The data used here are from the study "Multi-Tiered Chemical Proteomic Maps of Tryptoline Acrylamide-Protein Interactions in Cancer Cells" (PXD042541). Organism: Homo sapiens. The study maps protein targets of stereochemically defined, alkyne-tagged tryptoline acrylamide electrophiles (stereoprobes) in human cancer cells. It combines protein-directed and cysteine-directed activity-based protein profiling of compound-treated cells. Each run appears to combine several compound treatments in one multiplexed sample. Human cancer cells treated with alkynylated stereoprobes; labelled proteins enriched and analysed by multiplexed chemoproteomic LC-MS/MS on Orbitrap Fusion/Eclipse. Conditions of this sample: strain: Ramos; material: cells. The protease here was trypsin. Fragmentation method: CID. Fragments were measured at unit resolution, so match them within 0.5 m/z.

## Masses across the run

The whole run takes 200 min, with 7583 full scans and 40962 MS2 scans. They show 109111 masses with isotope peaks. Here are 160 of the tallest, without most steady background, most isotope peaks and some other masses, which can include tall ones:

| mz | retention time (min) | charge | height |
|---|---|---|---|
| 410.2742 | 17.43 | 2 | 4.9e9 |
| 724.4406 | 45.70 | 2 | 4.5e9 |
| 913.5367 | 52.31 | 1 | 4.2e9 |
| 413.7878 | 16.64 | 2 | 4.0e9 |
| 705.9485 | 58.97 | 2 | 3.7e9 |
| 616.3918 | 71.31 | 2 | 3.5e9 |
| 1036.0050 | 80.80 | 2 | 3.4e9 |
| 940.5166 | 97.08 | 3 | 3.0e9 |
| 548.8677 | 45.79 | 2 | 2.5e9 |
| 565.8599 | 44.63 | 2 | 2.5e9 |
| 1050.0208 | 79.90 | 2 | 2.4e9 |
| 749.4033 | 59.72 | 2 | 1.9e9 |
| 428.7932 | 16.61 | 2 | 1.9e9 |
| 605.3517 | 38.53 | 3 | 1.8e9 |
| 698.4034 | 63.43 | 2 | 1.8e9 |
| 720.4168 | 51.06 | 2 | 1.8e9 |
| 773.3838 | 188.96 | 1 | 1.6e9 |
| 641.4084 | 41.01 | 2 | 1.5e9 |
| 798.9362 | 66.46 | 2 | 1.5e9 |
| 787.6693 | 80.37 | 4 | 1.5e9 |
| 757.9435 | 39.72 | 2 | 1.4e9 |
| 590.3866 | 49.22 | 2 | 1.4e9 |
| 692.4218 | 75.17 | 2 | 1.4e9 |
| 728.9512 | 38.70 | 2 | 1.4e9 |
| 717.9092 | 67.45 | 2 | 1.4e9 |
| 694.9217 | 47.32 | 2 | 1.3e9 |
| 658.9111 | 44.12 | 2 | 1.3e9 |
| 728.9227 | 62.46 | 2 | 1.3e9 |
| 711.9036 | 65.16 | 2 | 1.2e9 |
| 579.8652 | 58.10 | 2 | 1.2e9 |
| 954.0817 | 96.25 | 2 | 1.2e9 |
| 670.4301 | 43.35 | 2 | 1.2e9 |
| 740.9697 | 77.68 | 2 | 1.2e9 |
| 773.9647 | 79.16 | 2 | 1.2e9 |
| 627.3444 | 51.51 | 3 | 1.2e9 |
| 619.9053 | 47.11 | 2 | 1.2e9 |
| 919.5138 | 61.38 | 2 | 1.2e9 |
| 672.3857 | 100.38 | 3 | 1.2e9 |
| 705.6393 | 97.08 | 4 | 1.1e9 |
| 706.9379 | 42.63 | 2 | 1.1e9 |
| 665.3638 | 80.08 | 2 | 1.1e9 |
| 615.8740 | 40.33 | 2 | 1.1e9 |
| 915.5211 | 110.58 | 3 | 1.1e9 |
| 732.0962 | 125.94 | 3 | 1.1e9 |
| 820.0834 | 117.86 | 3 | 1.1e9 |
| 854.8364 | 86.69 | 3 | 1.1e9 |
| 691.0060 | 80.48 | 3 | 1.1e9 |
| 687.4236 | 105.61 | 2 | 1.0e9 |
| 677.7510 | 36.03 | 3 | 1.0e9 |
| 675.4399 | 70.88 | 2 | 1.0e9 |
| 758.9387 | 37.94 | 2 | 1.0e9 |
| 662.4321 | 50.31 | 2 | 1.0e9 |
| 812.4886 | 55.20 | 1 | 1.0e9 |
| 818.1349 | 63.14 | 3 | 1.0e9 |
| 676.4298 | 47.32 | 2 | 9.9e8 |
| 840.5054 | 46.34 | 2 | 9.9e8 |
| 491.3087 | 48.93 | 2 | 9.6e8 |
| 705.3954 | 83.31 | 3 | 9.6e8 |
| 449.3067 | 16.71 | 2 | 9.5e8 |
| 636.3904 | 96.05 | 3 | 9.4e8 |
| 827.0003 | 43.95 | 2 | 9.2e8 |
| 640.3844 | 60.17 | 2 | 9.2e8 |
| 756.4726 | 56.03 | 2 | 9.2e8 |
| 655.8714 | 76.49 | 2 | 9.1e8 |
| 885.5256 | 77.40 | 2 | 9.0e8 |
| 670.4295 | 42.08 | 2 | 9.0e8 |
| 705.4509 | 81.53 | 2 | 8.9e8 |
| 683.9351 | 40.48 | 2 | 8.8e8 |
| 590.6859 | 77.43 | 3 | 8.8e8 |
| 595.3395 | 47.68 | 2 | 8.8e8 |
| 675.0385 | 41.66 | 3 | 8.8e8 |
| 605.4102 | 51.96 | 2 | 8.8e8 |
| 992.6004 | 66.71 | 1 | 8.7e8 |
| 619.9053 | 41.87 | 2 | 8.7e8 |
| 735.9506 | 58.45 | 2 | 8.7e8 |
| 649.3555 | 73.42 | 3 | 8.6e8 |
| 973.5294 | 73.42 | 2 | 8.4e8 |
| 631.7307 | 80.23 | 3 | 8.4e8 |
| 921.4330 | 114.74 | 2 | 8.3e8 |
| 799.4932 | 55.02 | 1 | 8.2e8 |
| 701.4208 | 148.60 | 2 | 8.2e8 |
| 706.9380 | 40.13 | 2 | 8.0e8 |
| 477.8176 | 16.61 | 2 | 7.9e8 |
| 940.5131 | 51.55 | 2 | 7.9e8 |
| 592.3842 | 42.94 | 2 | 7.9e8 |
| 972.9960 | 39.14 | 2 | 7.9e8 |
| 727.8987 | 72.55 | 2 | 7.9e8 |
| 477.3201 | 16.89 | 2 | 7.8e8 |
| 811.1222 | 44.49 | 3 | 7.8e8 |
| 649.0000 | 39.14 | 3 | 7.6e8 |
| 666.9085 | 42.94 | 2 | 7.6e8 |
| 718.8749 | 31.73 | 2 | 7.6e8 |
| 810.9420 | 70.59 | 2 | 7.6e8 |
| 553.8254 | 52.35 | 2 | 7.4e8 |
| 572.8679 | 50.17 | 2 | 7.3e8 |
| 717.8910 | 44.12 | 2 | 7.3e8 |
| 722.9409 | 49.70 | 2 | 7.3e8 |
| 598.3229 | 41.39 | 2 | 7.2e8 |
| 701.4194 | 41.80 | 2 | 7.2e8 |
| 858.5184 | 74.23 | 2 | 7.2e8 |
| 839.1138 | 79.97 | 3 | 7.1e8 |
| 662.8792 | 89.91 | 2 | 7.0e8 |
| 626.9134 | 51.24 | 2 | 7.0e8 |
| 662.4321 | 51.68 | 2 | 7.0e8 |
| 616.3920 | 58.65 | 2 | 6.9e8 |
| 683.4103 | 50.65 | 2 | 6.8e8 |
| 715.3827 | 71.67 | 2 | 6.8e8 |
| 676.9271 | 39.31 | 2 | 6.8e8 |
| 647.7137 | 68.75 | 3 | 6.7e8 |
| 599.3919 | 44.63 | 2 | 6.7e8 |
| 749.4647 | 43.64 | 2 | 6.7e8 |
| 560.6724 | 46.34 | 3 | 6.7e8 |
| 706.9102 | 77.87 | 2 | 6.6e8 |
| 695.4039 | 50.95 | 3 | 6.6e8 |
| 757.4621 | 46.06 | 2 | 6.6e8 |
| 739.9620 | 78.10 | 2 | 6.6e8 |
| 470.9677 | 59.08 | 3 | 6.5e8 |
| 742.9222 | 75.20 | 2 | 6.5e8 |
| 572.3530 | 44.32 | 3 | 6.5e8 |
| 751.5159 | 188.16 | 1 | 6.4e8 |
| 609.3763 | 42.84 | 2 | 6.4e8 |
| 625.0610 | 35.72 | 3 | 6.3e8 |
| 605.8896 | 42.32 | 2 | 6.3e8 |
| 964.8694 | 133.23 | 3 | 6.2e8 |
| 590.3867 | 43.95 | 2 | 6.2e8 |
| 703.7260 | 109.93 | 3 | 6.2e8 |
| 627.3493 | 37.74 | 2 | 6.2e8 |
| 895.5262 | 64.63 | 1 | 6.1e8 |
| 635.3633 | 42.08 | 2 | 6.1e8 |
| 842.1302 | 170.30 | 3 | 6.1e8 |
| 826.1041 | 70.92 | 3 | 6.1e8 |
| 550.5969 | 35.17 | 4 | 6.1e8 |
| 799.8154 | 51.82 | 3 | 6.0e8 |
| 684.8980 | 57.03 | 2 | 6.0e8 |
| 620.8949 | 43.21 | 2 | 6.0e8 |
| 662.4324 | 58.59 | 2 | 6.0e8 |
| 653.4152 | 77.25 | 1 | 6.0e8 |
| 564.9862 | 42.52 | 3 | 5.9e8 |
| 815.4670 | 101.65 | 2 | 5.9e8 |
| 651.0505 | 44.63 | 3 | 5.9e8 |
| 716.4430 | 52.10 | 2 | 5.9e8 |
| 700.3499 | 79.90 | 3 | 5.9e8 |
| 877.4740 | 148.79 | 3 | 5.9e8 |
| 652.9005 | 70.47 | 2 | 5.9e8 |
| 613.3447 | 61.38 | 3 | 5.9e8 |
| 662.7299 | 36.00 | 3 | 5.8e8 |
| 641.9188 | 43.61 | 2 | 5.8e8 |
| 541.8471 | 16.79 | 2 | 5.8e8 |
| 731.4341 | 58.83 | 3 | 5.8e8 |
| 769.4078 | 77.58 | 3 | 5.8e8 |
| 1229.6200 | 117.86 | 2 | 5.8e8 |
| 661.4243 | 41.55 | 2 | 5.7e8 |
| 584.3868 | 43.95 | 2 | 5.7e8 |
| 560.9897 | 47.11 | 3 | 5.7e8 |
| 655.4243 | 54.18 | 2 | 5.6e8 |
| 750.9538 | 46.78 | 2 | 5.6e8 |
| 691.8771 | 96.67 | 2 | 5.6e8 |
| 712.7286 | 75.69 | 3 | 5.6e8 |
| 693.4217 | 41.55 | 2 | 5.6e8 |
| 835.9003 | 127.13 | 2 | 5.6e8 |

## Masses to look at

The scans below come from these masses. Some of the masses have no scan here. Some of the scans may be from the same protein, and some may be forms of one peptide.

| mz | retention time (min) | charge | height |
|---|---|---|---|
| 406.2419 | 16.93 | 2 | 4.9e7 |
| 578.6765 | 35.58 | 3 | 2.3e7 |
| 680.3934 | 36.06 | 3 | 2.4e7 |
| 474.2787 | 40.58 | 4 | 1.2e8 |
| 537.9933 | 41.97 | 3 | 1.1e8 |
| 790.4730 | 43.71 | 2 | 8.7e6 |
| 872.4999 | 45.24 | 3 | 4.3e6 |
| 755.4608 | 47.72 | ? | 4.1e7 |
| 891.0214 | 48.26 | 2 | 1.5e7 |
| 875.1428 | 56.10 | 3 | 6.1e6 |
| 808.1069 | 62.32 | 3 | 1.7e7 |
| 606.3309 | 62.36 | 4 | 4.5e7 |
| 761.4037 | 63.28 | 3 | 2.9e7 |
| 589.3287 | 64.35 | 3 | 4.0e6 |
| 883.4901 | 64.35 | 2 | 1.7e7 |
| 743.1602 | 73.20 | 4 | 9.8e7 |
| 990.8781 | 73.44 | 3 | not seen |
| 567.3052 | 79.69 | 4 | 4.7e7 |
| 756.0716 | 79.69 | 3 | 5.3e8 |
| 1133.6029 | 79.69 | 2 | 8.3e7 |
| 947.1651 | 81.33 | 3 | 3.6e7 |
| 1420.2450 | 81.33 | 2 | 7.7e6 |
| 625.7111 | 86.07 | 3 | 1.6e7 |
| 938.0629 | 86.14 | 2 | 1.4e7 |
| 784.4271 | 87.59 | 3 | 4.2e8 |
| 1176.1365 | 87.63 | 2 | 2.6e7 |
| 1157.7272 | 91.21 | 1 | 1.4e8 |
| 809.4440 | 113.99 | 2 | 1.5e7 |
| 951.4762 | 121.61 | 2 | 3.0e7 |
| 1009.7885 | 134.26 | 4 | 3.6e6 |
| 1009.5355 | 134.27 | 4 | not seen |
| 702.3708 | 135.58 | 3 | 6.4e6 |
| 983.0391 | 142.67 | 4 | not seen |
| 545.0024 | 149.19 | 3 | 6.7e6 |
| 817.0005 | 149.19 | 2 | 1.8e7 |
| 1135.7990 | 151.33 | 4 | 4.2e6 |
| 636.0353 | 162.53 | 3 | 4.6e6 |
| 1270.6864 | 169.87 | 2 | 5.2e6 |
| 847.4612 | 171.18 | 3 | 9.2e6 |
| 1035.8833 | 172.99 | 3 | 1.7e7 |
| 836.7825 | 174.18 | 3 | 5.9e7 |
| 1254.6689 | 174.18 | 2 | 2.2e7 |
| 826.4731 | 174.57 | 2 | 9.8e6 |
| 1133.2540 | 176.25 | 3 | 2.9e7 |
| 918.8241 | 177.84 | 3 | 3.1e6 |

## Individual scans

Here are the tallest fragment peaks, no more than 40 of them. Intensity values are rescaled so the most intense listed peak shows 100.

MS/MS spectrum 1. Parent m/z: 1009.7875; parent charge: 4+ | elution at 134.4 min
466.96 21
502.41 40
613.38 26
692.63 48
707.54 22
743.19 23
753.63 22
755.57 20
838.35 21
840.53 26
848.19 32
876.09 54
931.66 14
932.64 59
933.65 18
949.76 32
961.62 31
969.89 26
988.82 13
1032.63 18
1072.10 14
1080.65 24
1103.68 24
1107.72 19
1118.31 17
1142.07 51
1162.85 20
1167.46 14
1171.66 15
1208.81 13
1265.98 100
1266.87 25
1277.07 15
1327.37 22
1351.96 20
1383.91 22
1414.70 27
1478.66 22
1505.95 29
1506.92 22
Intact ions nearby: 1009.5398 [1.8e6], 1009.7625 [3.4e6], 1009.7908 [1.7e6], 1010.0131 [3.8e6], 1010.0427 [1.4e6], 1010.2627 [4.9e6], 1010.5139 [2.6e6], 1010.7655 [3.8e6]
Explained peaks: 613.38: y5 | 753.63: y13²⁺ | 755.57: b11²⁺ | 949.76: b15²⁺ | 969.89: y14²⁺ | 1080.65: y9 | 1208.81: y10 | 1265.98: b18²⁺ | 1414.70: b21²⁺ | 1478.66: b22²⁺ | 1505.95: y13 | 1506.92: y13 iso1
Top hit: (+304.21)-ITVFDENADEASTAELSK(+304.21)PTVQPWIAPPM(+15.99)PR picked at isotope +1 (prob. 0.50) / something unlisted (prob. 0.50)
From: Mitotic checkpoint serine/threonine-protein kinase BUB1 beta (BUB1B, O60566), if the peptide is right

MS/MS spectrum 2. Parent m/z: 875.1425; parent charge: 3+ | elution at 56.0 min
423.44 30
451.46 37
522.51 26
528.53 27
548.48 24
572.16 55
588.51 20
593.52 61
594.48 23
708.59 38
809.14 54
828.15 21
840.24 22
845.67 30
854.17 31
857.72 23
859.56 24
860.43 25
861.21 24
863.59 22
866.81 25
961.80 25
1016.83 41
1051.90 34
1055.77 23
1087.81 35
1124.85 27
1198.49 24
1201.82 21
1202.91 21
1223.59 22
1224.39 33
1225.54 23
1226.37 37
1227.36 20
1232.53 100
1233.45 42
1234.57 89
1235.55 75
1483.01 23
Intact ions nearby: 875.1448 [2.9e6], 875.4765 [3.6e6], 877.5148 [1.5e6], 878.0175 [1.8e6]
Explained peaks: 423.44: y5²⁺ | 451.46: y1 | 522.51: y2 | 528.53: y7²⁺ | 572.16: y8²⁺ | 588.51: b3 | 593.52: y3 | 594.48: y3 iso1 | 708.59: y4 | 845.67: y5 | 860.43: y13²⁺ | 961.80: y15²⁺ or b7 | 1051.90: b17²⁺ | 1055.77: y7 | 1124.85: y18²⁺ or b8
Top hit: (+304.21)-ALVNTTGYQNDSPLHDAAK(+304.21) (prob. 0.99)
From: BRCA1-associated RING domain protein 1 (BARD1, Q99728)

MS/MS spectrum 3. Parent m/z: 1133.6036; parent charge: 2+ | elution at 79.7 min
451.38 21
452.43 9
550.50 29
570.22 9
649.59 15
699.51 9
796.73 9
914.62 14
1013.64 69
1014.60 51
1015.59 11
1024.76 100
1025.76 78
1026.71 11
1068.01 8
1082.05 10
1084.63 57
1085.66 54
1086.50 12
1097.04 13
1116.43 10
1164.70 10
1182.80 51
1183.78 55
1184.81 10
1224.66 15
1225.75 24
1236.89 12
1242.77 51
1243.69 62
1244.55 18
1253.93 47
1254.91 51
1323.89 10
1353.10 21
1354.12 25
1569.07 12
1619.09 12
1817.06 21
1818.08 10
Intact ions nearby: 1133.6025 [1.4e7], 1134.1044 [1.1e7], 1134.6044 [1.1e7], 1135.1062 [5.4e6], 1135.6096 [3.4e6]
Explained peaks: 451.38: y1 | 550.50: y2 | 649.59: y3 | 699.51: b6 | 796.73: y4 | 914.62: b8 | 1013.64: b9 | 1014.60: b9 iso1 | 1024.76: y6 | 1025.76: y6 iso1 | 1084.63: b10 | 1182.80: y8 | 1224.66: b12-H2O | 1225.75: b12-NH3 | 1236.89: y9-NH3 | 1242.77: b12 | 1253.93: y9 | 1353.10: y10
Top hit: GHVFEESQVAGTPMFVVK(+304.21) (prob. 0.99)
From: Elongation factor 2 (EEF2, P13639)

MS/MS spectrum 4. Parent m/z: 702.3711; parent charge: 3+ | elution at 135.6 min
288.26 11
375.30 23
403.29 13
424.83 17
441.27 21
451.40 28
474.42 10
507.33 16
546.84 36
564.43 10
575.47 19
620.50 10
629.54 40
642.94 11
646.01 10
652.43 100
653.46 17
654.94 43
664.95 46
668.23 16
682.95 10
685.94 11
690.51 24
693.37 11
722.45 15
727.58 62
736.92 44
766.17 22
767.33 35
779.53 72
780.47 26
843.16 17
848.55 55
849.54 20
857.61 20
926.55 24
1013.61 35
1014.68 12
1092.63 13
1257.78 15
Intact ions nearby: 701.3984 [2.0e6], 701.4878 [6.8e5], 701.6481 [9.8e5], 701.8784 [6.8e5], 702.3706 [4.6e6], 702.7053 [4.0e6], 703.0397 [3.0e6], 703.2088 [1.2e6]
Explained peaks: 288.26: y2 | 375.30: b4²⁺ | 403.29: y3 | 424.83: b5²⁺ | 474.42: y4 | 507.33: y9²⁺ | 546.84: b7²⁺ | 575.47: y5 | 620.50: y11-H2O²⁺ | 629.54: y11²⁺ | 652.43: b3 | 653.46: b3 iso1 | 654.94: b9-H2O²⁺ | 722.45: y6 | 727.58: y13²⁺ | 766.17: b11²⁺ | 779.53: y7 | 780.47: y7 iso1 | 843.16: b13-H2O²⁺ | 848.55: b5 | 849.54: b5 iso1 | 926.55: y8 | 1013.61: y9 | 1014.68: y9 iso1 | 1092.63: b7 | 1257.78: y11
Top hit: (+304.21)-AYLPVN(+0.98)ESFGFTADLR (prob. 0.95)
From: Elongation factor 2 (EEF2, P13639)

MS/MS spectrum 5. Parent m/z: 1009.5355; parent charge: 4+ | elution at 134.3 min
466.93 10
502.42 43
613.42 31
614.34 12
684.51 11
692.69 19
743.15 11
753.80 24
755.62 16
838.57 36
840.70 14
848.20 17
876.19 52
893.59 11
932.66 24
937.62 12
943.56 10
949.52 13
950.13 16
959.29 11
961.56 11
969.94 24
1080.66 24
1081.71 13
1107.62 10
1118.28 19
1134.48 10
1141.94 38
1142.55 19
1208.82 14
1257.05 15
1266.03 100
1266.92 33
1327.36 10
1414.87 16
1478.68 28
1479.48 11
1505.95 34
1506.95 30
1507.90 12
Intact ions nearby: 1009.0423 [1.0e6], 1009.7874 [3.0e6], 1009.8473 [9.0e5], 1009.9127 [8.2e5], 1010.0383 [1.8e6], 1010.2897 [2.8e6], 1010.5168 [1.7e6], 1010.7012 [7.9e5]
Explained peaks: 613.42: y5 | 614.34: y5 iso1 | 684.51: y6 | 753.80: y13²⁺ | 755.62: b11²⁺ | 949.52: b15²⁺ | 969.94: y14²⁺ | 1080.66: y9 | 1081.71: y9 iso1 | 1134.48: y17²⁺ | 1208.82: y10 | 1257.05: b18-H2O²⁺ | 1266.03: b18²⁺ | 1478.68: b22²⁺ | 1505.95: y13 | 1506.95: y13 iso1
Top hit: (+304.21)-ITVFDENADEASTAELSK(+304.21)PTVQPWIAPPM(+15.99)PR (prob. 0.60) / something unlisted (prob. 0.40)
From: Mitotic checkpoint serine/threonine-protein kinase BUB1 beta (BUB1B, O60566), if the peptide is right

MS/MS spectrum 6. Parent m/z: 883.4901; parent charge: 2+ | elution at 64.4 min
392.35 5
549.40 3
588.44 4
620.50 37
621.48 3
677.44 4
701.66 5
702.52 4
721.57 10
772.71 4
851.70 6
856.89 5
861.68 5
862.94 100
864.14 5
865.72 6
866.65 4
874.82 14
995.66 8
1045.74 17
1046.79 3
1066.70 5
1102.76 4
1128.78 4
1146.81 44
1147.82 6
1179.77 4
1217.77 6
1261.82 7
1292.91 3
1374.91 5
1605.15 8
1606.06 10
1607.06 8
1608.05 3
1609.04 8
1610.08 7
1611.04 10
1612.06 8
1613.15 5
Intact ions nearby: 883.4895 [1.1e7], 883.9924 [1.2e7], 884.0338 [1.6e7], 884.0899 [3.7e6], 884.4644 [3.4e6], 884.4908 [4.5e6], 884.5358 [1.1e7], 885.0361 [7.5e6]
Explained peaks: 392.35: b1 | 549.40: y5 | 620.50: y6 or b3 | 721.57: b4 | 874.82: p-H2O²⁺ | 1045.74: y10 | 1046.79: y10 iso1 | 1146.81: y11 | 1147.82: y11 iso1 | 1217.77: b9 | 1261.82: y12 | 1374.91: y13
Top hit: (+304.21)-SLDTPQSLASLSSR (prob. 0.90)
From: Protein WWC3 (WWC3, Q9ULE0)

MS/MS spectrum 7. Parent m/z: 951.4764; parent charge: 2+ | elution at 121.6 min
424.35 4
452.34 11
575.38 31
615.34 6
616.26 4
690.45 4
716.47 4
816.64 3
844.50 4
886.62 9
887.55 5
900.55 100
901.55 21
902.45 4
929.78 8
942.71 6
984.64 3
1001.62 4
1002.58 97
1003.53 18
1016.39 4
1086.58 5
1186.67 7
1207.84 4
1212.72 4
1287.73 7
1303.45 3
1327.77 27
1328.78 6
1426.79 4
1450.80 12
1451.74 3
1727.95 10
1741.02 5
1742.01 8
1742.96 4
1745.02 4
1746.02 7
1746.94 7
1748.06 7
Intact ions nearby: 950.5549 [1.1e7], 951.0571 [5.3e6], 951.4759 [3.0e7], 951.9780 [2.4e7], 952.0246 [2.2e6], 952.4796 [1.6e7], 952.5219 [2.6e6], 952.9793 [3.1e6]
Explained peaks: 424.35: a1 | 452.34: b1 | 575.38: y4 | 615.34: b2 | 690.45: y5 | 716.47: b3 | 887.55: b5 | 900.55: y7 | 901.55: y7 iso1 | 942.71: p-H2O²⁺ | 984.64: b6-H2O | 1002.58: b6 | 1003.53: b6 iso1 | 1186.67: y10 | 1212.72: b8 | 1287.73: y11 | 1327.77: b9 | 1328.78: b9 iso1 | 1426.79: b10 | 1450.80: y12 | 1451.74: y12 iso1 | 1727.95: b12
Top hit: (+304.21)-FYTGNDPLDVWDR (prob. 0.99)
From: Mitotic checkpoint serine/threonine-protein kinase BUB1 beta (BUB1B, O60566)

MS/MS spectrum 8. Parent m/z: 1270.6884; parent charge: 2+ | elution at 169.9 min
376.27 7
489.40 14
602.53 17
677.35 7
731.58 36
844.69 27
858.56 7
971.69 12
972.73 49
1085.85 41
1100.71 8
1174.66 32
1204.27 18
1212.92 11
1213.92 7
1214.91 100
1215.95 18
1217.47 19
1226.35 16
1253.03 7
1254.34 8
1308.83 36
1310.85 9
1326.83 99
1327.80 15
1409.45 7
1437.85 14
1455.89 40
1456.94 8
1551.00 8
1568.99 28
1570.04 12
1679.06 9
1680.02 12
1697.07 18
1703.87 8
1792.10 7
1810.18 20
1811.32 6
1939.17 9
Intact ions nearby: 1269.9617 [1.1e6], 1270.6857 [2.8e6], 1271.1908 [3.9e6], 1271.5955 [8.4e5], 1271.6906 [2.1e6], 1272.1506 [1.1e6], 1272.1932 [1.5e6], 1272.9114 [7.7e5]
Explained peaks: none made
Top hit: unknown

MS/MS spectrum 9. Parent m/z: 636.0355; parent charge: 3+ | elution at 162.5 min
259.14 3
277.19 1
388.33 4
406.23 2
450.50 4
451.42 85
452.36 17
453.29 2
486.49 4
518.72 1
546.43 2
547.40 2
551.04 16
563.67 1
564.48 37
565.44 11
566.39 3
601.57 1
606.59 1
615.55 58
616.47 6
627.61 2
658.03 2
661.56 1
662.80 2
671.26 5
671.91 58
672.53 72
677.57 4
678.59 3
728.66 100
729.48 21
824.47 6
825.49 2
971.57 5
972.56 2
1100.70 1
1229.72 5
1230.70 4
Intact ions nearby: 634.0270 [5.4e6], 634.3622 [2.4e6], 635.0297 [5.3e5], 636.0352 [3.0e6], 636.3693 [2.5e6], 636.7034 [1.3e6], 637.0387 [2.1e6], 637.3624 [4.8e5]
Explained peaks: 451.42: y1 | 452.36: y1 iso1 | 486.49: b5²⁺ | 546.43: y2-H2O | 551.04: b6²⁺ | 564.48: y2 | 565.44: y2 iso1 | 615.55: b7²⁺ | 671.91: b8²⁺ | 677.57: y3 | 728.66: b9²⁺ | 824.47: b4 | 825.49: b4 iso1 | 971.57: b5 | 972.56: b5 iso1 | 1100.70: b6 | 1229.72: b7 | 1230.70: b7 iso1
Top hit: (+304.21)-LENYFEELLK(+304.21) (prob. 0.99)
From: Transcription intermediary factor 1-alpha (TRIM24, O15164)

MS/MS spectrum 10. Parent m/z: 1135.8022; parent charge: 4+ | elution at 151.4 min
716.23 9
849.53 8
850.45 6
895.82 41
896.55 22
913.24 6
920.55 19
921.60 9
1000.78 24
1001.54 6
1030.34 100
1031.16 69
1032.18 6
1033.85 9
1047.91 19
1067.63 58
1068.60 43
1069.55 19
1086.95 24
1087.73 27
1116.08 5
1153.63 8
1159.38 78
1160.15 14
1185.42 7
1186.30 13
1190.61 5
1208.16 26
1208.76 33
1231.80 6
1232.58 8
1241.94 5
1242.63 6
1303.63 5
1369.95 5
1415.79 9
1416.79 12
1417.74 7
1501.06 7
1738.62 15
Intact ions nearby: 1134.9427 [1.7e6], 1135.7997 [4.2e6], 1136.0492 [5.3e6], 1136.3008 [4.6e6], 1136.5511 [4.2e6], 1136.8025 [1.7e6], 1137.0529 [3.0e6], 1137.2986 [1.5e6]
Explained peaks: 716.23: y13²⁺ | 849.53: b6 | 895.82: y16²⁺ | 913.24: y24³⁺ | 920.55: b7 | 921.60: b7 iso1 | 1030.34: y19²⁺ | 1067.63: b8 | 1068.60: b8 iso1 | 1086.95: y20²⁺ | 1185.42: b18²⁺ | 1232.58: b19-H2O²⁺ | 1241.94: b19²⁺ | 1415.79: b23-H2O²⁺ or a11
Top hit: (+304.21)-SNTGGQAFPQC(+47.98)VFDHWQILPGDPFDNSSRPSQVVAETR (prob. 0.35) / something unlisted (prob. 0.65)
From: Elongation factor 2 (EEF2, P13639), if the peptide is right

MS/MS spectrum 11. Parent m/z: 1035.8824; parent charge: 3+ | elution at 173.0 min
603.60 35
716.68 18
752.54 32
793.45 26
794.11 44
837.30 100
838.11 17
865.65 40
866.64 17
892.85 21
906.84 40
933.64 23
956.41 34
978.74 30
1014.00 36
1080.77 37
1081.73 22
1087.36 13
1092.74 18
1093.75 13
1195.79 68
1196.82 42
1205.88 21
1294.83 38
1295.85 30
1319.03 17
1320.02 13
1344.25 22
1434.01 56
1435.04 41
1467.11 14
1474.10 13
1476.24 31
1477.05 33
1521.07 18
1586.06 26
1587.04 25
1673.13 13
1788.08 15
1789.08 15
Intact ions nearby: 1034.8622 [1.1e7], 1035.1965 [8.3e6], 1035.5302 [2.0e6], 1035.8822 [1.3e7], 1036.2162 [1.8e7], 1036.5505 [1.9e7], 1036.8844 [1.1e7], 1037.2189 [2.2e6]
Explained peaks: 603.60: b9²⁺ | 716.68: y13²⁺ | 752.54: b5 | 793.45: y15²⁺ | 837.30: y16²⁺ | 865.65: b6 | 866.64: b6 iso1 | 906.84: b15²⁺ | 933.64: y9 | 956.41: b16²⁺ | 978.74: b7 | 1014.00: b17²⁺ | 1080.77: y10 | 1081.73: y10 iso1 | 1087.36: b18²⁺ | 1092.74: b8 | 1093.75: b8 iso1 | 1195.79: y11 | 1196.82: y11 iso1 | 1205.88: b9 | 1294.83: y12 | 1295.85: y12 iso1 | 1319.03: b10 | 1320.02: b10 iso1 | 1434.01: b11 | 1435.04: b11 iso1 | 1521.07: b12 | 1586.06: y15 | 1587.04: y15 iso1 | 1673.13: y16 | 1788.08: y17 | 1789.08: y17 iso1
Top hit: (+304.21)-DGAGFLINLIDSPGHVDFSSEVTAALR (prob. 0.99)
From: Elongation factor 2 (EEF2, P13639)

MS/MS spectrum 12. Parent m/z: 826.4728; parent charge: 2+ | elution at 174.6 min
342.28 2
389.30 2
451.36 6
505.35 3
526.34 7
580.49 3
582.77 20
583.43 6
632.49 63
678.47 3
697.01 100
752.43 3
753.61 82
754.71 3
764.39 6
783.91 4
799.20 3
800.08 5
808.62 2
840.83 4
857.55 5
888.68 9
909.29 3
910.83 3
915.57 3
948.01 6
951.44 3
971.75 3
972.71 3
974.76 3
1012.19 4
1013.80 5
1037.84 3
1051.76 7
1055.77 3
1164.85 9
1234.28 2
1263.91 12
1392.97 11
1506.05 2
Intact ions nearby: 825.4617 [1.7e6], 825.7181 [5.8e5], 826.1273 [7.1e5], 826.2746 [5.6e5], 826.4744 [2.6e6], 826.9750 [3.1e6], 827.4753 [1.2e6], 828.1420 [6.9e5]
Explained peaks: 389.30: y3 | 583.43: y5-H2O | 678.47: b3 | 888.68: b5 | 974.76: y8 | 1051.76: b6 | 1164.85: b7 | 1263.91: b8 | 1392.97: b9 | 1506.05: b10
Top hit: (+304.21)-LMEPIYLVEIQ (prob. 0.90)
From: Elongation factor 2 (EEF2, P13639)

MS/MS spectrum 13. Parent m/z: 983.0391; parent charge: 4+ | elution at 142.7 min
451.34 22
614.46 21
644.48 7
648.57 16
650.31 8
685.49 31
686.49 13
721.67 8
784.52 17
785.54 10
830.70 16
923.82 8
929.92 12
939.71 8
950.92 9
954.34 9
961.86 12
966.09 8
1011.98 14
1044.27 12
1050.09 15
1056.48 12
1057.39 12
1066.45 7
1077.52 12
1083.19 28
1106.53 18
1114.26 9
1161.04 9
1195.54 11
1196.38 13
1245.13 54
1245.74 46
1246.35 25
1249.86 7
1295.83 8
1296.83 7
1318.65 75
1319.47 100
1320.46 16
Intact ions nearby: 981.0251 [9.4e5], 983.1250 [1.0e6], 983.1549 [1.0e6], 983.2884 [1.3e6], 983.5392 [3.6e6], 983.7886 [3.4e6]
Explained peaks: 451.34: y1 | 614.46: y2 | 685.49: y3 | 686.49: y3 iso1 | 721.67: y10²⁺ | 784.52: y4 | 785.54: y4 iso1 | 1056.48: b13²⁺ or b7-NH3 | 1195.54: b15²⁺ | 1245.13: b16²⁺ | 1318.65: b17²⁺
Top hit: (+304.21)-VQEQLGNDVVEK(+304.21)YDYVFPENGLVAYK(+304.21) (prob. 0.90)
From: Phosphomannomutase 2 (PMM2, O15305)

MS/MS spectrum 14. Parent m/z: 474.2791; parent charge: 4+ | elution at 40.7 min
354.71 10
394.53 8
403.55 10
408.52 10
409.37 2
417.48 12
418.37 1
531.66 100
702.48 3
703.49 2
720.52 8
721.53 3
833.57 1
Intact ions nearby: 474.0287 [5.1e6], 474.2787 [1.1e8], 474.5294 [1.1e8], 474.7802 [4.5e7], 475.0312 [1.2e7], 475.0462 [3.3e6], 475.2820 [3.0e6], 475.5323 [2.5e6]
Explained peaks: 417.48: y4²⁺ | 531.66: b7²⁺ | 833.57: y4
Top hit: (+304.21)-MPVANPFPK(+304.21)ER (prob. 0.60) / something unlisted (prob. 0.40)
From: B-cell lymphoma 6 protein (BCL6, P41182), if the peptide is right

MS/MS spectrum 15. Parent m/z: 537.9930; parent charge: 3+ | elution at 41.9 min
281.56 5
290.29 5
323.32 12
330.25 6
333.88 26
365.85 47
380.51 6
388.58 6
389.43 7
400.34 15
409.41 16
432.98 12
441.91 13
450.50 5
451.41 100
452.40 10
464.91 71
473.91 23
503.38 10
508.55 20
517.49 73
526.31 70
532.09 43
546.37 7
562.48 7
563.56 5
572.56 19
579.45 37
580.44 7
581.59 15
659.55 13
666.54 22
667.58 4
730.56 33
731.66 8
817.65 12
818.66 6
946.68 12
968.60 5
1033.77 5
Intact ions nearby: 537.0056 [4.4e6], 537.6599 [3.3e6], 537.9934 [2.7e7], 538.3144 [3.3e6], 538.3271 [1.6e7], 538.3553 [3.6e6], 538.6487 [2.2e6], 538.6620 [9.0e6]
Explained peaks: 290.29: y2²⁺ | 333.88: y3²⁺ | 365.85: b4²⁺ | 389.43: y4-H2O²⁺ | 400.34: b5-H2O²⁺ | 409.41: b5²⁺ | 432.98: y5-H2O²⁺ | 441.91: y5²⁺ | 451.41: y1 | 452.40: y1 iso1 | 464.91: b6-H2O²⁺ | 473.91: b6²⁺ | 508.55: b7-H2O²⁺ | 517.49: b7²⁺ | 532.09: p-H2O³⁺ | 546.37: b2 | 562.48: y2-NH3 | 572.56: b8-H2O²⁺ | 579.45: y2 | 580.44: y2 iso1 | 581.59: b8²⁺ | 659.55: b3 | 666.54: y3 | 667.58: y3 iso1 | 730.56: b4 | 731.66: b4 iso1 | 817.65: b5 | 818.66: b5 iso1 | 946.68: b6 | 1033.77: b7
Top hit: (+304.21)-LQIASESQK(+304.21) (prob. 0.99)
From: Mitotic checkpoint serine/threonine-protein kinase BUB1 beta (BUB1B, O60566)

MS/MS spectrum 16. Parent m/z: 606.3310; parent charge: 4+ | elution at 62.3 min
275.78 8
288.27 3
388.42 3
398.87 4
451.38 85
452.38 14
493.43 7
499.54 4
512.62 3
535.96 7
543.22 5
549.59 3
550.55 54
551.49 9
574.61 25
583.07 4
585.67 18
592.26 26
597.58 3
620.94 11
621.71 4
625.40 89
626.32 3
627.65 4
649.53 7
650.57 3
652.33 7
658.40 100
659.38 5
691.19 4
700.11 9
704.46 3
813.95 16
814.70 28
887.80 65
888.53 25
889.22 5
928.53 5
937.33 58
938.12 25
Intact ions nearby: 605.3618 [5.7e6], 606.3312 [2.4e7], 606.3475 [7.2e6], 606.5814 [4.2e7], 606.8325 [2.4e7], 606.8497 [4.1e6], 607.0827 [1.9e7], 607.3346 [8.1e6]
Explained peaks: 275.78: y2²⁺ | 398.87: y4²⁺ | 451.38: y1 | 452.38: y1 iso1 | 535.96: b9²⁺ | 550.55: y2 | 551.49: y2 iso1 | 585.67: b10²⁺ | 592.26: b16³⁺ or y8²⁺ | 620.94: b11²⁺ | 625.40: b17³⁺ | 627.65: y9²⁺ | 658.40: b18³⁺ | 700.11: b13²⁺ | 813.95: b15²⁺ | 887.80: b16²⁺ | 937.33: b17²⁺
Top hit: RGHVFEESQVAGTPMFVVK(+304.21) (prob. 0.99)
From: Elongation factor 2 (EEF2, P13639)

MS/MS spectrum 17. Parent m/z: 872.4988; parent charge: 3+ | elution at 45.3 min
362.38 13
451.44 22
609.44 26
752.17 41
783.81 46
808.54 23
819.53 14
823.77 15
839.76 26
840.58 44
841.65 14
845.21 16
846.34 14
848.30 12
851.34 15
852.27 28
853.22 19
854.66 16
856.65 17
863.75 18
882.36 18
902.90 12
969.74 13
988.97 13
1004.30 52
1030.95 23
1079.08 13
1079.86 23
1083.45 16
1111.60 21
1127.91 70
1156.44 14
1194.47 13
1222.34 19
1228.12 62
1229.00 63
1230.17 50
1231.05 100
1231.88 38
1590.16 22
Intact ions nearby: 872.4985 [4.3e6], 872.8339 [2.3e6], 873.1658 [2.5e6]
Explained peaks: 362.38: b1 | 451.44: y1 | 609.44: y3 | 752.17: y20³⁺ | 882.36: b7 or b16²⁺ | 902.90: y15²⁺ | 1004.30: b18²⁺ | 1030.95: y18²⁺ | 1079.08: y19²⁺ | 1083.45: b20²⁺ | 1127.91: y20²⁺
Top hit: (+304.21)-GPPPASAPVGGTVTLREDSAK(+304.21) (prob. 0.90)
From: Protein WWC3 (WWC3, Q9ULE0)

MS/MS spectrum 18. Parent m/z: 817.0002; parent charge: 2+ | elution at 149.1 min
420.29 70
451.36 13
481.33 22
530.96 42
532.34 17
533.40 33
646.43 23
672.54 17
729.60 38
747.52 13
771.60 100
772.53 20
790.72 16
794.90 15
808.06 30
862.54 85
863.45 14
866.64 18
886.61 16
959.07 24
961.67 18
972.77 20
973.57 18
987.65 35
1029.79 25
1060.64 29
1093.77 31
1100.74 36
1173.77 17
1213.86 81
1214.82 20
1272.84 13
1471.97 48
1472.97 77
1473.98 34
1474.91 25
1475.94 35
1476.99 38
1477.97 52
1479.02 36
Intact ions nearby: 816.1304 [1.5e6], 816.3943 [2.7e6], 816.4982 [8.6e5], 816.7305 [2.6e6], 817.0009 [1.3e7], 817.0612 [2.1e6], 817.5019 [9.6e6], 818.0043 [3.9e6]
Explained peaks: 420.29: b1 | 533.40: b2 | 646.43: b3 | 672.54: y6 | 729.60: b4-H2O | 747.52: b4 | 771.60: y7 | 772.53: y7 iso1 | 808.06: p-H2O²⁺ | 862.54: b5 | 863.45: b5 iso1 | 886.61: y8 | 961.67: b6 | 987.65: y9 | 1060.64: b7 | 1100.74: y10 | 1173.77: b8 | 1213.86: y11 | 1214.82: y11 iso1 | 1272.84: b9
Top hit: (+304.21)-DILTDVVIVVSR (prob. 0.99)
From: B-cell lymphoma 6 protein (BCL6, P41182)

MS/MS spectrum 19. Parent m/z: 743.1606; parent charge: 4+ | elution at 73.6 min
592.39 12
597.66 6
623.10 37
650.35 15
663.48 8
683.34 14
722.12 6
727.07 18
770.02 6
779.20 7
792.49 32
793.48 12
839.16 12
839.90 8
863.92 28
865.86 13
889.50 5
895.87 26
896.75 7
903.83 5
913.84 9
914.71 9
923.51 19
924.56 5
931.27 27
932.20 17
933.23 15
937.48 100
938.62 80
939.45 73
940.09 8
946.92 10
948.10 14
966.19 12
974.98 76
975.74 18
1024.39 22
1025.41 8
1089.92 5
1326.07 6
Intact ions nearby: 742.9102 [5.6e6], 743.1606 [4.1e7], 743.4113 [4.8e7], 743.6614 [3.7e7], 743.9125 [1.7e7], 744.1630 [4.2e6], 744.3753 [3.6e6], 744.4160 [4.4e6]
Explained peaks: 592.39: b3 | 597.66: y12³⁺ | 623.10: y10²⁺ | 650.35: y14³⁺ | 663.48: b4 | 683.34: y15³⁺ | 727.07: y16³⁺ | 770.02: y17³⁺ | 792.49: b5 | 793.48: b5 iso1 | 839.16: y11²⁺ | 863.92: b11²⁺ | 865.86: b18³⁺ or y20³⁺ | 895.87: y12²⁺ | 923.51: b6 | 924.56: b6 iso1 | 931.27: y13²⁺ | 974.98: y14²⁺ | 1024.39: y15²⁺ | 1089.92: y16²⁺
Top hit: (+304.21)-ASEAEMVSAIK(+304.21)PPREEFLNSR (prob. 0.99)
From: B-cell lymphoma 6 protein (BCL6, P41182)

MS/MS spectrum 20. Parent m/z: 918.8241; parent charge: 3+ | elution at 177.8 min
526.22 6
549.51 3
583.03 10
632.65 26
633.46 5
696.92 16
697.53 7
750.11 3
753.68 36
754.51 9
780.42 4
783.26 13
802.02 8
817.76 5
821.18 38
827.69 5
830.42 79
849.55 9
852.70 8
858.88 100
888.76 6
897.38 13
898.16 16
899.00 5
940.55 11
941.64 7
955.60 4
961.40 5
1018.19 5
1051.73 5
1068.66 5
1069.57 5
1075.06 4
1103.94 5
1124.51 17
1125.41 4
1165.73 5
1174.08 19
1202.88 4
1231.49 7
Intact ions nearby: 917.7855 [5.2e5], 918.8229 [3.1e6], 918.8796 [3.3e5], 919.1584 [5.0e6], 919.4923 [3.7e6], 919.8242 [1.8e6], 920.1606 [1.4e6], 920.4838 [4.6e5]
Explained peaks: 549.51: b2 | 583.03: b7²⁺ | 632.65: b8²⁺ | 696.92: b9²⁺ | 753.68: b10²⁺ | 817.76: b11²⁺ | 897.38: b12²⁺ | 961.40: y9 | 1051.73: b6 | 1124.51: b16²⁺ | 1174.08: b17²⁺
Top hit: (+304.21)-LMEPIYLVEIQC(+57.02)PEQVVGGIY (prob. 0.60) / something unlisted (prob. 0.40)
From: Elongation factor 2 (EEF2, P13639), if the peptide is right

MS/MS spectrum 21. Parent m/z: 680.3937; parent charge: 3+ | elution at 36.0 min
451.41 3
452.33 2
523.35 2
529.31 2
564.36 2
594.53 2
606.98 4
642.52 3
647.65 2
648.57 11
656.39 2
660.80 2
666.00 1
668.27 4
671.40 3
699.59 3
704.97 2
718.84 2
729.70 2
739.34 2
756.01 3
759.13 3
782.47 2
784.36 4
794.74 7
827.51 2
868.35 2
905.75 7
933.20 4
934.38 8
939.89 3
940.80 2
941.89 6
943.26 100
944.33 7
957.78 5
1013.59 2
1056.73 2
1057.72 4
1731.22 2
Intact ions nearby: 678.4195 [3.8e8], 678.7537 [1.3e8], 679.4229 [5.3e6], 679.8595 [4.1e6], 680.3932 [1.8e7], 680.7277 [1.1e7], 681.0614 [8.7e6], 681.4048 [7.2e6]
Explained peaks: 594.53: b3 | 606.98: b6²⁺ | 642.52: y6 | 699.59: b8²⁺ | 756.01: b9²⁺ | 759.13: y12²⁺ | 784.36: b10²⁺ | 794.74: y13²⁺ | 827.51: y8 | 933.20: b13²⁺ | 1013.59: y10
Top hit: (+304.21)-FAAK(+304.21)GEGQLGPAER (prob. 0.98)
From: Elongation factor 2 (EEF2, P13639)

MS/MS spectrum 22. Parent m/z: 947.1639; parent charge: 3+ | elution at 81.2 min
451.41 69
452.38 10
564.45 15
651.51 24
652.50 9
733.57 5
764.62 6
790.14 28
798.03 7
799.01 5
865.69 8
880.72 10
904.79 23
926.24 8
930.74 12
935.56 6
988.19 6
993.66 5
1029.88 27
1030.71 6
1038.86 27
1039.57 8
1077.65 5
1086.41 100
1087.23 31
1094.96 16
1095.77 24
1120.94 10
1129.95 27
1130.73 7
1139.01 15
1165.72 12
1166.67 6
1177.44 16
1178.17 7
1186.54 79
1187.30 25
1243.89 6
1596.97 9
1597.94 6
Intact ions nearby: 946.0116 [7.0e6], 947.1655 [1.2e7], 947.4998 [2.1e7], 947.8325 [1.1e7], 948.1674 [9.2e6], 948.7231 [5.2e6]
Explained peaks: 451.41: y1 | 452.38: y1 iso1 | 564.45: y2 | 651.51: y3 | 652.50: y3 iso1 | 733.57: b11-H2O²⁺ | 764.62: y4 | 790.14: b12-H2O²⁺ | 880.72: b13²⁺ | 1029.88: b16-H2O²⁺ | 1038.86: b16²⁺ | 1077.65: b7-NH3 | 1086.41: b17-H2O²⁺ | 1129.95: b18-H2O²⁺ | 1139.01: b18²⁺ | 1165.72: b8 | 1166.67: b8 iso1 | 1186.54: b19-H2O²⁺ | 1243.89: y8 | 1596.97: b12 | 1597.94: b12 iso1
Top hit: (+304.21)-TSEDQQTAC(+57.02)GTIYSQTLSIK(+304.21) (prob. 0.90)
From: Mitotic checkpoint serine/threonine-protein kinase BUB1 beta (BUB1B, O60566)

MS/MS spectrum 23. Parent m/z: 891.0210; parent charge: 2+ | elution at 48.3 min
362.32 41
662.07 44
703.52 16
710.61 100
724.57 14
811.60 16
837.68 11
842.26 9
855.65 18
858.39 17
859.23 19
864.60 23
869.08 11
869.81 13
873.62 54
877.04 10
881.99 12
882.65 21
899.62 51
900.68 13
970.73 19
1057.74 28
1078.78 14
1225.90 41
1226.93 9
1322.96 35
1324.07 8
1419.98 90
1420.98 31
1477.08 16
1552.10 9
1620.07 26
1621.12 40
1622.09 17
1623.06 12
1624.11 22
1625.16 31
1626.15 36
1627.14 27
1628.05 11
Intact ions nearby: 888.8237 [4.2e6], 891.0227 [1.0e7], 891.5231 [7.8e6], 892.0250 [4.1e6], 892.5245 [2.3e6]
Relative to scan 17, the neutral mass is about 834.45 Da lighter. The peaks in common include that scan's b1. Shifted by that mass, divided by the ion's charge: scan 17's y19²⁺ to 662.07 (y14²⁺ here), y20²⁺ to 710.61 (y15²⁺ here).
Explained peaks: 362.32: b1 | 662.07: y14²⁺ | 703.52: y7 | 710.61: y15²⁺ | 724.57: b5 | 811.60: b6 | 864.60: b7-H2O | 881.99: p-H2O²⁺ | 882.65: b7 | 899.62: y9 | 900.68: y9 iso1 | 970.73: y10 | 1057.74: y11 | 1078.78: b9 | 1225.90: y13 | 1226.93: y13 iso1 | 1322.96: y14 | 1324.07: y14 iso1 | 1419.98: y15 | 1420.98: y15 iso1
Top hit: (+304.21)-GPPPASAPVGGTVTLR (prob. 0.90)
From: Protein WWC3 (WWC3, Q9ULE0)

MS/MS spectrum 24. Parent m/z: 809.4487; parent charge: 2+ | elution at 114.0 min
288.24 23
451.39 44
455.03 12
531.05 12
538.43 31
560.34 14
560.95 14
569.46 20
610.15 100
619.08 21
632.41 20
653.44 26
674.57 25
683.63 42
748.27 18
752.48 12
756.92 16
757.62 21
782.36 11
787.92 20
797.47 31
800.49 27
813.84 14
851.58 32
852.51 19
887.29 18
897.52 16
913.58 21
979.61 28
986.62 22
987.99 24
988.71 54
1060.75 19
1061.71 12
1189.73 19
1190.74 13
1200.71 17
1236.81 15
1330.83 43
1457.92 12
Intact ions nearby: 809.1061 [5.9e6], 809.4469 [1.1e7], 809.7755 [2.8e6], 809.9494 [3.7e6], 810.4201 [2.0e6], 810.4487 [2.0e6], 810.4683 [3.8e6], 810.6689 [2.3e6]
Explained peaks: 288.24: y2 | 632.41: b3 | 752.48: y6 | 800.49: p-H2O²⁺ | 986.62: y8 | 1200.71: y10 | 1330.83: b9
Top hit: (+304.21)-IVDFSYSVDLR (prob. 0.90)
From: Mitotic checkpoint serine/threonine-protein kinase BUB1 beta (BUB1B, O60566)

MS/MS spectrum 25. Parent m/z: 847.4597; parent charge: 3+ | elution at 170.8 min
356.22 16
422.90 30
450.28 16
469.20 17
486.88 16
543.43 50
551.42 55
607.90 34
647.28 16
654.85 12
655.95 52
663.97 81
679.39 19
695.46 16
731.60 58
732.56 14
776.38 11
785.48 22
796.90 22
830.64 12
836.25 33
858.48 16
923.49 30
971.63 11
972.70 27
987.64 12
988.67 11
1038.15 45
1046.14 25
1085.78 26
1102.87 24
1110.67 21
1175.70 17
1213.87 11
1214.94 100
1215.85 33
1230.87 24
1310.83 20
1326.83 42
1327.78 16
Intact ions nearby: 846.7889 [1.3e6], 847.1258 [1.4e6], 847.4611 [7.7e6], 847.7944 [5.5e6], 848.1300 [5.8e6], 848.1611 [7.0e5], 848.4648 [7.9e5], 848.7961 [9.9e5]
Explained peaks: none made
Top hit: not identified

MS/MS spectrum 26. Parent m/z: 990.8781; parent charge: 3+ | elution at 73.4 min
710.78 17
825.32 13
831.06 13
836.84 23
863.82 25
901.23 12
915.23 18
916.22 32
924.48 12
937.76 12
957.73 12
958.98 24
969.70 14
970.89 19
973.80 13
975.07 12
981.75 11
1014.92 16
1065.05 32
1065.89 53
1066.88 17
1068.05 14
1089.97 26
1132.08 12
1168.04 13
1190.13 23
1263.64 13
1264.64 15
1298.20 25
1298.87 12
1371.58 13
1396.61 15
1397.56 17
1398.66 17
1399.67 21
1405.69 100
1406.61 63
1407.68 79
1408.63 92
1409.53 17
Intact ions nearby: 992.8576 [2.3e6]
Explained peaks: 863.82: b11²⁺ | 1089.97: y16²⁺ | 1168.04: b16²⁺ | 1190.13: y18²⁺
Top hit: (+304.21)-ASEAEMVSAIK(+304.21)PPREEFLNSR picked at isotope +1 (prob. 0.50) / something unlisted (prob. 0.50)
From: B-cell lymphoma 6 protein (BCL6, P41182), if the peptide is right

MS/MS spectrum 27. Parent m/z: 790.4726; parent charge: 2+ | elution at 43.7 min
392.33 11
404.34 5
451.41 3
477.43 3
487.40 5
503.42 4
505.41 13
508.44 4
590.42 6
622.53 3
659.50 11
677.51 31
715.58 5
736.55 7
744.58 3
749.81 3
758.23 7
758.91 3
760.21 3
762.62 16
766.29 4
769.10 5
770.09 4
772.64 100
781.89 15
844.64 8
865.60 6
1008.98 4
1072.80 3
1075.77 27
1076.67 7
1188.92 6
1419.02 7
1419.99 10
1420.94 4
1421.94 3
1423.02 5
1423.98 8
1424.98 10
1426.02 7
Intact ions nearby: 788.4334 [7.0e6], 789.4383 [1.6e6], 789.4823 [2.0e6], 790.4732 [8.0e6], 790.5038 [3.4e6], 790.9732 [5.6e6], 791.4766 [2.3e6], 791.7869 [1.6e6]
Explained peaks: 392.33: b1 | 451.41: y1 | 477.43: a2 | 487.40: b2-H2O | 505.41: b2 | 508.44: y2 | 622.53: y3 | 715.58: b4 | 736.55: y4 | 781.89: p-H2O²⁺ | 844.64: b5 | 865.60: y5 | 1072.80: b7 | 1075.77: y7 | 1076.67: y7 iso1 | 1188.92: y8
Top hit: (+304.21)-SLPLENNGK(+304.21) (prob. 0.99)
From: BRCA1-associated RING domain protein 1 (BARD1, Q99728)

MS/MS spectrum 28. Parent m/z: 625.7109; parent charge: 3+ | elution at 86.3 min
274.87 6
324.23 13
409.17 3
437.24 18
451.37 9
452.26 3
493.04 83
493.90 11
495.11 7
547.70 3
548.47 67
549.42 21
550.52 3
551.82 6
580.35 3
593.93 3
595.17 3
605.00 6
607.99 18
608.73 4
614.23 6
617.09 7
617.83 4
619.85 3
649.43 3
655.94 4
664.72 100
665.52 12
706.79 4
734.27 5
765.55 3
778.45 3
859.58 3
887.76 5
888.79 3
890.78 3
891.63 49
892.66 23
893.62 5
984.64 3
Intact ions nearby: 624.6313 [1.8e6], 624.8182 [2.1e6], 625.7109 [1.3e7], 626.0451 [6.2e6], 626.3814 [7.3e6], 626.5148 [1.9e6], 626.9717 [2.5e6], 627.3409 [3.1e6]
Explained peaks: 274.87: y2²⁺ | 437.24: b6-H2O²⁺ | 451.37: y1 | 452.26: y1 iso1 | 493.04: y6²⁺ | 548.47: y2 | 607.99: b9²⁺ | 664.72: b10²⁺ | 778.45: b5 | 887.76: y5 | 888.79: y5 iso1 | 891.63: b6 | 892.66: b6 iso1 | 984.64: y6
Top hit: (+304.21)-VSATDLPPELPK(+304.21) (prob. 0.90)
From: B-cell lymphoma 6 protein (BCL6, P41182)

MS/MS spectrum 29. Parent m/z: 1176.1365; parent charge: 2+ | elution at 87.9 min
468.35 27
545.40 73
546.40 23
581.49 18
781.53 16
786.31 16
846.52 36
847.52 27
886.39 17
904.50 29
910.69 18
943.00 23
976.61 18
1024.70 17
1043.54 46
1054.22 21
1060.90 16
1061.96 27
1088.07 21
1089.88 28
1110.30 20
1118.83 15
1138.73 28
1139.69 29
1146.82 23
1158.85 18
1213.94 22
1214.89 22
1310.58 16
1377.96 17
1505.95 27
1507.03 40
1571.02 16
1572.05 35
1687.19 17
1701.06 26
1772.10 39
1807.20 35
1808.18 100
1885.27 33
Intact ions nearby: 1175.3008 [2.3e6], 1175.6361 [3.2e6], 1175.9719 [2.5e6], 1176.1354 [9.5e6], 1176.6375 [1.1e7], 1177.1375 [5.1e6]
Explained peaks: 468.35: b1 | 545.40: y5 | 546.40: y5 iso1 | 581.49: b2 | 781.53: b4 | 786.31: y10²⁺ | 846.52: y7 | 886.39: y12²⁺ | 1138.73: y9 | 1213.94: b5 | 1505.95: b7 | 1571.02: y10 | 1807.20: b9
Top hit: (+304.21)-YLAEK(+304.21)YEWDVAEAR (prob. 0.90)
From: Elongation factor 2 (EEF2, P13639)

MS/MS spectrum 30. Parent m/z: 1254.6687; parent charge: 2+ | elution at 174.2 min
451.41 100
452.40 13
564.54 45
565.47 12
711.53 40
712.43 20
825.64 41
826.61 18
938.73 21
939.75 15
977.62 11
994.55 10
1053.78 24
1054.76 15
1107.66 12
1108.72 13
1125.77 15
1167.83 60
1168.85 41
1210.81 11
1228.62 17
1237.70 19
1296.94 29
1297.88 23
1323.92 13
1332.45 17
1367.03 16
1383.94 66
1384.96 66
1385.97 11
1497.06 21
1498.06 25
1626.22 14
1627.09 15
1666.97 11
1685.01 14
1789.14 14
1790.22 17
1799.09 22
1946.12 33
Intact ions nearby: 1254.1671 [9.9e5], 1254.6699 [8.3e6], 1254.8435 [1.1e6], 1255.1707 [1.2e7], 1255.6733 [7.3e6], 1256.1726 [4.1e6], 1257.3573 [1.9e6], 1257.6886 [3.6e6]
Explained peaks: 451.41: y1 | 452.40: y1 iso1 | 564.54: y2 | 565.47: y2 iso1 | 711.53: y3 | 712.43: y3 iso1 | 825.64: y4 | 826.61: y4 iso1 | 938.73: y5 | 939.75: y5 iso1 | 994.55: b9-H2O | 1053.78: y6 | 1054.76: y6 iso1 | 1107.66: b10-H2O | 1108.72: b10-NH3 | 1125.77: b10 | 1167.83: y7 | 1168.85: y7 iso1 | 1296.94: y8 | 1297.88: y8 iso1 | 1323.92: b12-H2O | 1383.94: y9 | 1384.96: y9 iso1 | 1497.06: y10 | 1666.97: b15-NH3 | 1789.14: y12 | 1790.22: y12 iso1
Top hit: STAISLFYELSENDLNFIK(+304.21) (prob. 0.99)
From: Elongation factor 2 (EEF2, P13639)

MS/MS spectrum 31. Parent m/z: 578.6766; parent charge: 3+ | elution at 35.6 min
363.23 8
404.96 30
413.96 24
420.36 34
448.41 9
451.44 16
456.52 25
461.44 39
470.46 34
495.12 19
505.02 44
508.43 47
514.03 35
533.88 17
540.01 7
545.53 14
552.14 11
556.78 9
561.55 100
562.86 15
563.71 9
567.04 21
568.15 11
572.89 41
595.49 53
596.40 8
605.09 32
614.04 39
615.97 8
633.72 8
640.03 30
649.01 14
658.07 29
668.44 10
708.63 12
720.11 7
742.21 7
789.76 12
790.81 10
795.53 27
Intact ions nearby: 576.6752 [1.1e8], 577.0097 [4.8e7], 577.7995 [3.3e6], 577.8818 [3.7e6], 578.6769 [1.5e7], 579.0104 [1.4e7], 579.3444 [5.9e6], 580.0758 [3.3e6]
Explained peaks: 363.23: b4²⁺ | 404.96: b5-H2O²⁺ | 413.96: b5²⁺ | 420.36: b1 | 451.44: y1 | 461.44: b6-H2O²⁺ | 470.46: b6²⁺ | 508.43: y2 | 514.03: b7²⁺ | 561.55: b8-H2O²⁺ | 572.89: p-H2O³⁺ | 595.49: y3 | 596.40: y3 iso1 | 605.09: b9-H2O²⁺ | 614.04: b9²⁺ | 658.07: y10²⁺ | 708.63: y4 | 795.53: y5
Top hit: (+304.21)-DPAHTISISGK(+304.21) (prob. 0.99)
From: Protein WWC3 (WWC3, Q9ULE0)

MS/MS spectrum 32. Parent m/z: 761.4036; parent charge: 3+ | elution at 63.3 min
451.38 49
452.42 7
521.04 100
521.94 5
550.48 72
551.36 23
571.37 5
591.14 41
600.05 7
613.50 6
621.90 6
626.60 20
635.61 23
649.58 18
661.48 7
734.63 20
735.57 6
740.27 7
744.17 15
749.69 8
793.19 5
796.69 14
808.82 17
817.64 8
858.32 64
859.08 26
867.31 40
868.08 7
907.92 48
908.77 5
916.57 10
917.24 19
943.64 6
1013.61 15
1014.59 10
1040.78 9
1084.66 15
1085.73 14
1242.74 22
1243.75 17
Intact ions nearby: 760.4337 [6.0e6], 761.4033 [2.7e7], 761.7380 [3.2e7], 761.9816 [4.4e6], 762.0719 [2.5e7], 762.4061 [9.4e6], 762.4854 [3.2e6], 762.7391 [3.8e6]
Compared with scan 3, this peptide measures about 16.00 Da heavier. The peaks in common include that scan's b9, b10, b12, y1, y2, y3 and y4. Shifted by that mass: that scan's y6 to 1040.78.
Explained peaks: 451.38: y1 | 452.42: y1 iso1 | 521.04: y6²⁺ | 550.48: y2 | 551.36: y2 iso1 | 600.05: y8²⁺ | 621.90: b12²⁺ | 626.60: y9-H2O²⁺ | 635.61: y9²⁺ | 649.58: y3 | 661.48: b13-H2O²⁺ | 740.27: y11-H2O²⁺ | 744.17: b14²⁺ | 796.69: y4 | 817.64: b15²⁺ | 858.32: b16-H2O²⁺ | 867.31: b16²⁺ | 916.57: b17²⁺ | 943.64: y5 | 1013.61: b9 | 1014.59: b9 iso1 | 1040.78: y6 | 1084.66: b10 | 1242.74: b12 | 1243.75: b12 iso1
Top hit: GHVFEESQVAGTPM(+15.99)FVVK(+304.21) (prob. 0.98)
From: Elongation factor 2 (EEF2, P13639)

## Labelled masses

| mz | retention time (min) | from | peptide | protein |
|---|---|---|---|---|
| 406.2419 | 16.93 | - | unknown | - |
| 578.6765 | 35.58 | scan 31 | (+304.21)-DPAHTISISGK(+304.21) | WWC3 |
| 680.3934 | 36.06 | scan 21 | (+304.21)-FAAK(+304.21)GEGQLGPAER | EEF2 |
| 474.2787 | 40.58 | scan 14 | (+304.21)-MPVANPFPK(+304.21)ER (uncertain) | BCL6, if the peptide is right |
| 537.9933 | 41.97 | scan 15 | (+304.21)-LQIASESQK(+304.21) | BUB1B |
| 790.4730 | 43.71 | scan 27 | (+304.21)-SLPLENNGK(+304.21) | BARD1 |
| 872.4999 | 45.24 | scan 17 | (+304.21)-GPPPASAPVGGTVTLREDSAK(+304.21) | WWC3 |
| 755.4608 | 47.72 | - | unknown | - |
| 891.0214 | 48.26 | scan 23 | (+304.21)-GPPPASAPVGGTVTLR | WWC3 |
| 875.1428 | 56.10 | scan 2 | (+304.21)-ALVNTTGYQNDSPLHDAAK(+304.21) | BARD1 |
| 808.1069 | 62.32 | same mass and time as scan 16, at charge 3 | RGHVFEESQVAGTPMFVVK(+304.21) | EEF2 |
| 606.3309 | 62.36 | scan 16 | RGHVFEESQVAGTPMFVVK(+304.21) | EEF2 |
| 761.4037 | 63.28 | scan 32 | GHVFEESQVAGTPM(+15.99)FVVK(+304.21) | EEF2 |
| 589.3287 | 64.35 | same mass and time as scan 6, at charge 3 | (+304.21)-SLDTPQSLASLSSR | WWC3 |
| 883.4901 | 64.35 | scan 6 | (+304.21)-SLDTPQSLASLSSR | WWC3 |
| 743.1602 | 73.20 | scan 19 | (+304.21)-ASEAEMVSAIK(+304.21)PPREEFLNSR | BCL6 |
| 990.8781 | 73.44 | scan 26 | (+304.21)-ASEAEMVSAIK(+304.21)PPREEFLNSR picked at isotope +1 (only a guess) | BCL6, if the peptide is right |
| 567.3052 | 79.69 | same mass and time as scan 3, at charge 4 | GHVFEESQVAGTPMFVVK(+304.21) | EEF2 |
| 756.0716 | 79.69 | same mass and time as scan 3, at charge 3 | GHVFEESQVAGTPMFVVK(+304.21) | EEF2 |
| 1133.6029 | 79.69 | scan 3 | GHVFEESQVAGTPMFVVK(+304.21) | EEF2 |
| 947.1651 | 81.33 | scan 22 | (+304.21)-TSEDQQTAC(+57.02)GTIYSQTLSIK(+304.21) | BUB1B |
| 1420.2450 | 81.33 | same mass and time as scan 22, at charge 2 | (+304.21)-TSEDQQTAC(+57.02)GTIYSQTLSIK(+304.21) | BUB1B |
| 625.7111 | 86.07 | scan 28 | (+304.21)-VSATDLPPELPK(+304.21) | BCL6 |
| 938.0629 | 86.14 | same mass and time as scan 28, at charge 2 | (+304.21)-VSATDLPPELPK(+304.21) | BCL6 |
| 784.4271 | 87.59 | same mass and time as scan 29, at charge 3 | (+304.21)-YLAEK(+304.21)YEWDVAEAR | EEF2 |
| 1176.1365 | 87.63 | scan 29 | (+304.21)-YLAEK(+304.21)YEWDVAEAR | EEF2 |
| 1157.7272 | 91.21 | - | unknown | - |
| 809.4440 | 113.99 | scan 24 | (+304.21)-IVDFSYSVDLR | BUB1B |
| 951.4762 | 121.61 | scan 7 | (+304.21)-FYTGNDPLDVWDR | BUB1B |
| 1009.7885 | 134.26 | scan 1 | (+304.21)-ITVFDENADEASTAELSK(+304.21)PTVQPWIAPPM(+15.99)PR picked at isotope +1 (uncertain) | BUB1B, if the peptide is right |
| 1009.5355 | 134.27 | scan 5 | (+304.21)-ITVFDENADEASTAELSK(+304.21)PTVQPWIAPPM(+15.99)PR (uncertain) | BUB1B, if the peptide is right |
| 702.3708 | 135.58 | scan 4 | (+304.21)-AYLPVN(+0.98)ESFGFTADLR | EEF2 |
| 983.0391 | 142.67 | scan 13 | (+304.21)-VQEQLGNDVVEK(+304.21)YDYVFPENGLVAYK(+304.21) | PMM2 |
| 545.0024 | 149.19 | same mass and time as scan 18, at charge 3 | (+304.21)-DILTDVVIVVSR | BCL6 |
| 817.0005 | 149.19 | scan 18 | (+304.21)-DILTDVVIVVSR | BCL6 |
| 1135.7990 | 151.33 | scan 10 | (+304.21)-SNTGGQAFPQC(+47.98)VFDHWQILPGDPFDNSSRPSQVVAETR (only a guess) | EEF2, if the peptide is right |
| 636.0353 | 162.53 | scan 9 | (+304.21)-LENYFEELLK(+304.21) | TRIM24 |
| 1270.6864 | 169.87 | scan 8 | unknown | - |
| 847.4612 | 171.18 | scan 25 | unknown | - |
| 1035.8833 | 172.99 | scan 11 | (+304.21)-DGAGFLINLIDSPGHVDFSSEVTAALR | EEF2 |
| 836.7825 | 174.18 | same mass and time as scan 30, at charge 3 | STAISLFYELSENDLNFIK(+304.21) | EEF2 |
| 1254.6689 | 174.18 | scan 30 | STAISLFYELSENDLNFIK(+304.21) | EEF2 |
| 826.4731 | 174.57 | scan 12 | (+304.21)-LMEPIYLVEIQ | EEF2 |
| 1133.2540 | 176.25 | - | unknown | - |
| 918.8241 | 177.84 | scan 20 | (+304.21)-LMEPIYLVEIQC(+57.02)PEQVVGGIY (uncertain) | EEF2, if the peptide is right |

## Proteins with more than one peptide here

- Scans 2 and 27: 2 peptides of BRCA1-associated RING domain protein 1 (BARD1, Q99728). These scans cover residues 313-321 and 485-503 of its 777 residues.
- Scans 3, 4, 11, 12, 16, 21, 29, 30 and 32: 8 peptides of Elongation factor 2 (EEF2, P13639). These scans cover residues 72-90, 94-120, 236-249, 634-647, 740-750 and 767-801 of its 858 residues. Scans 10 and 20 may belong here too.
- Scans 6, 17, 23 and 31: 4 peptides of Protein WWC3 (WWC3, Q9ULE0). These scans cover residues 566-579, 657-677 and 873-883 of its 1216 residues.
- Scans 7, 15, 22 and 24: 4 peptides of Mitotic checkpoint serine/threonine-protein kinase BUB1 beta (BUB1B, O60566). These scans cover residues 68-80, 480-488, 648-667 and 909-919 of its 1050 residues. Scans 1 and 5 may belong here too.
- Scans 18, 19 and 28: 3 peptides of B-cell lymphoma 6 protein (BCL6, P41182). These scans cover residues 29-40, 127-147 and 693-704 of its 706 residues. Scans 14 and 26 may belong here too.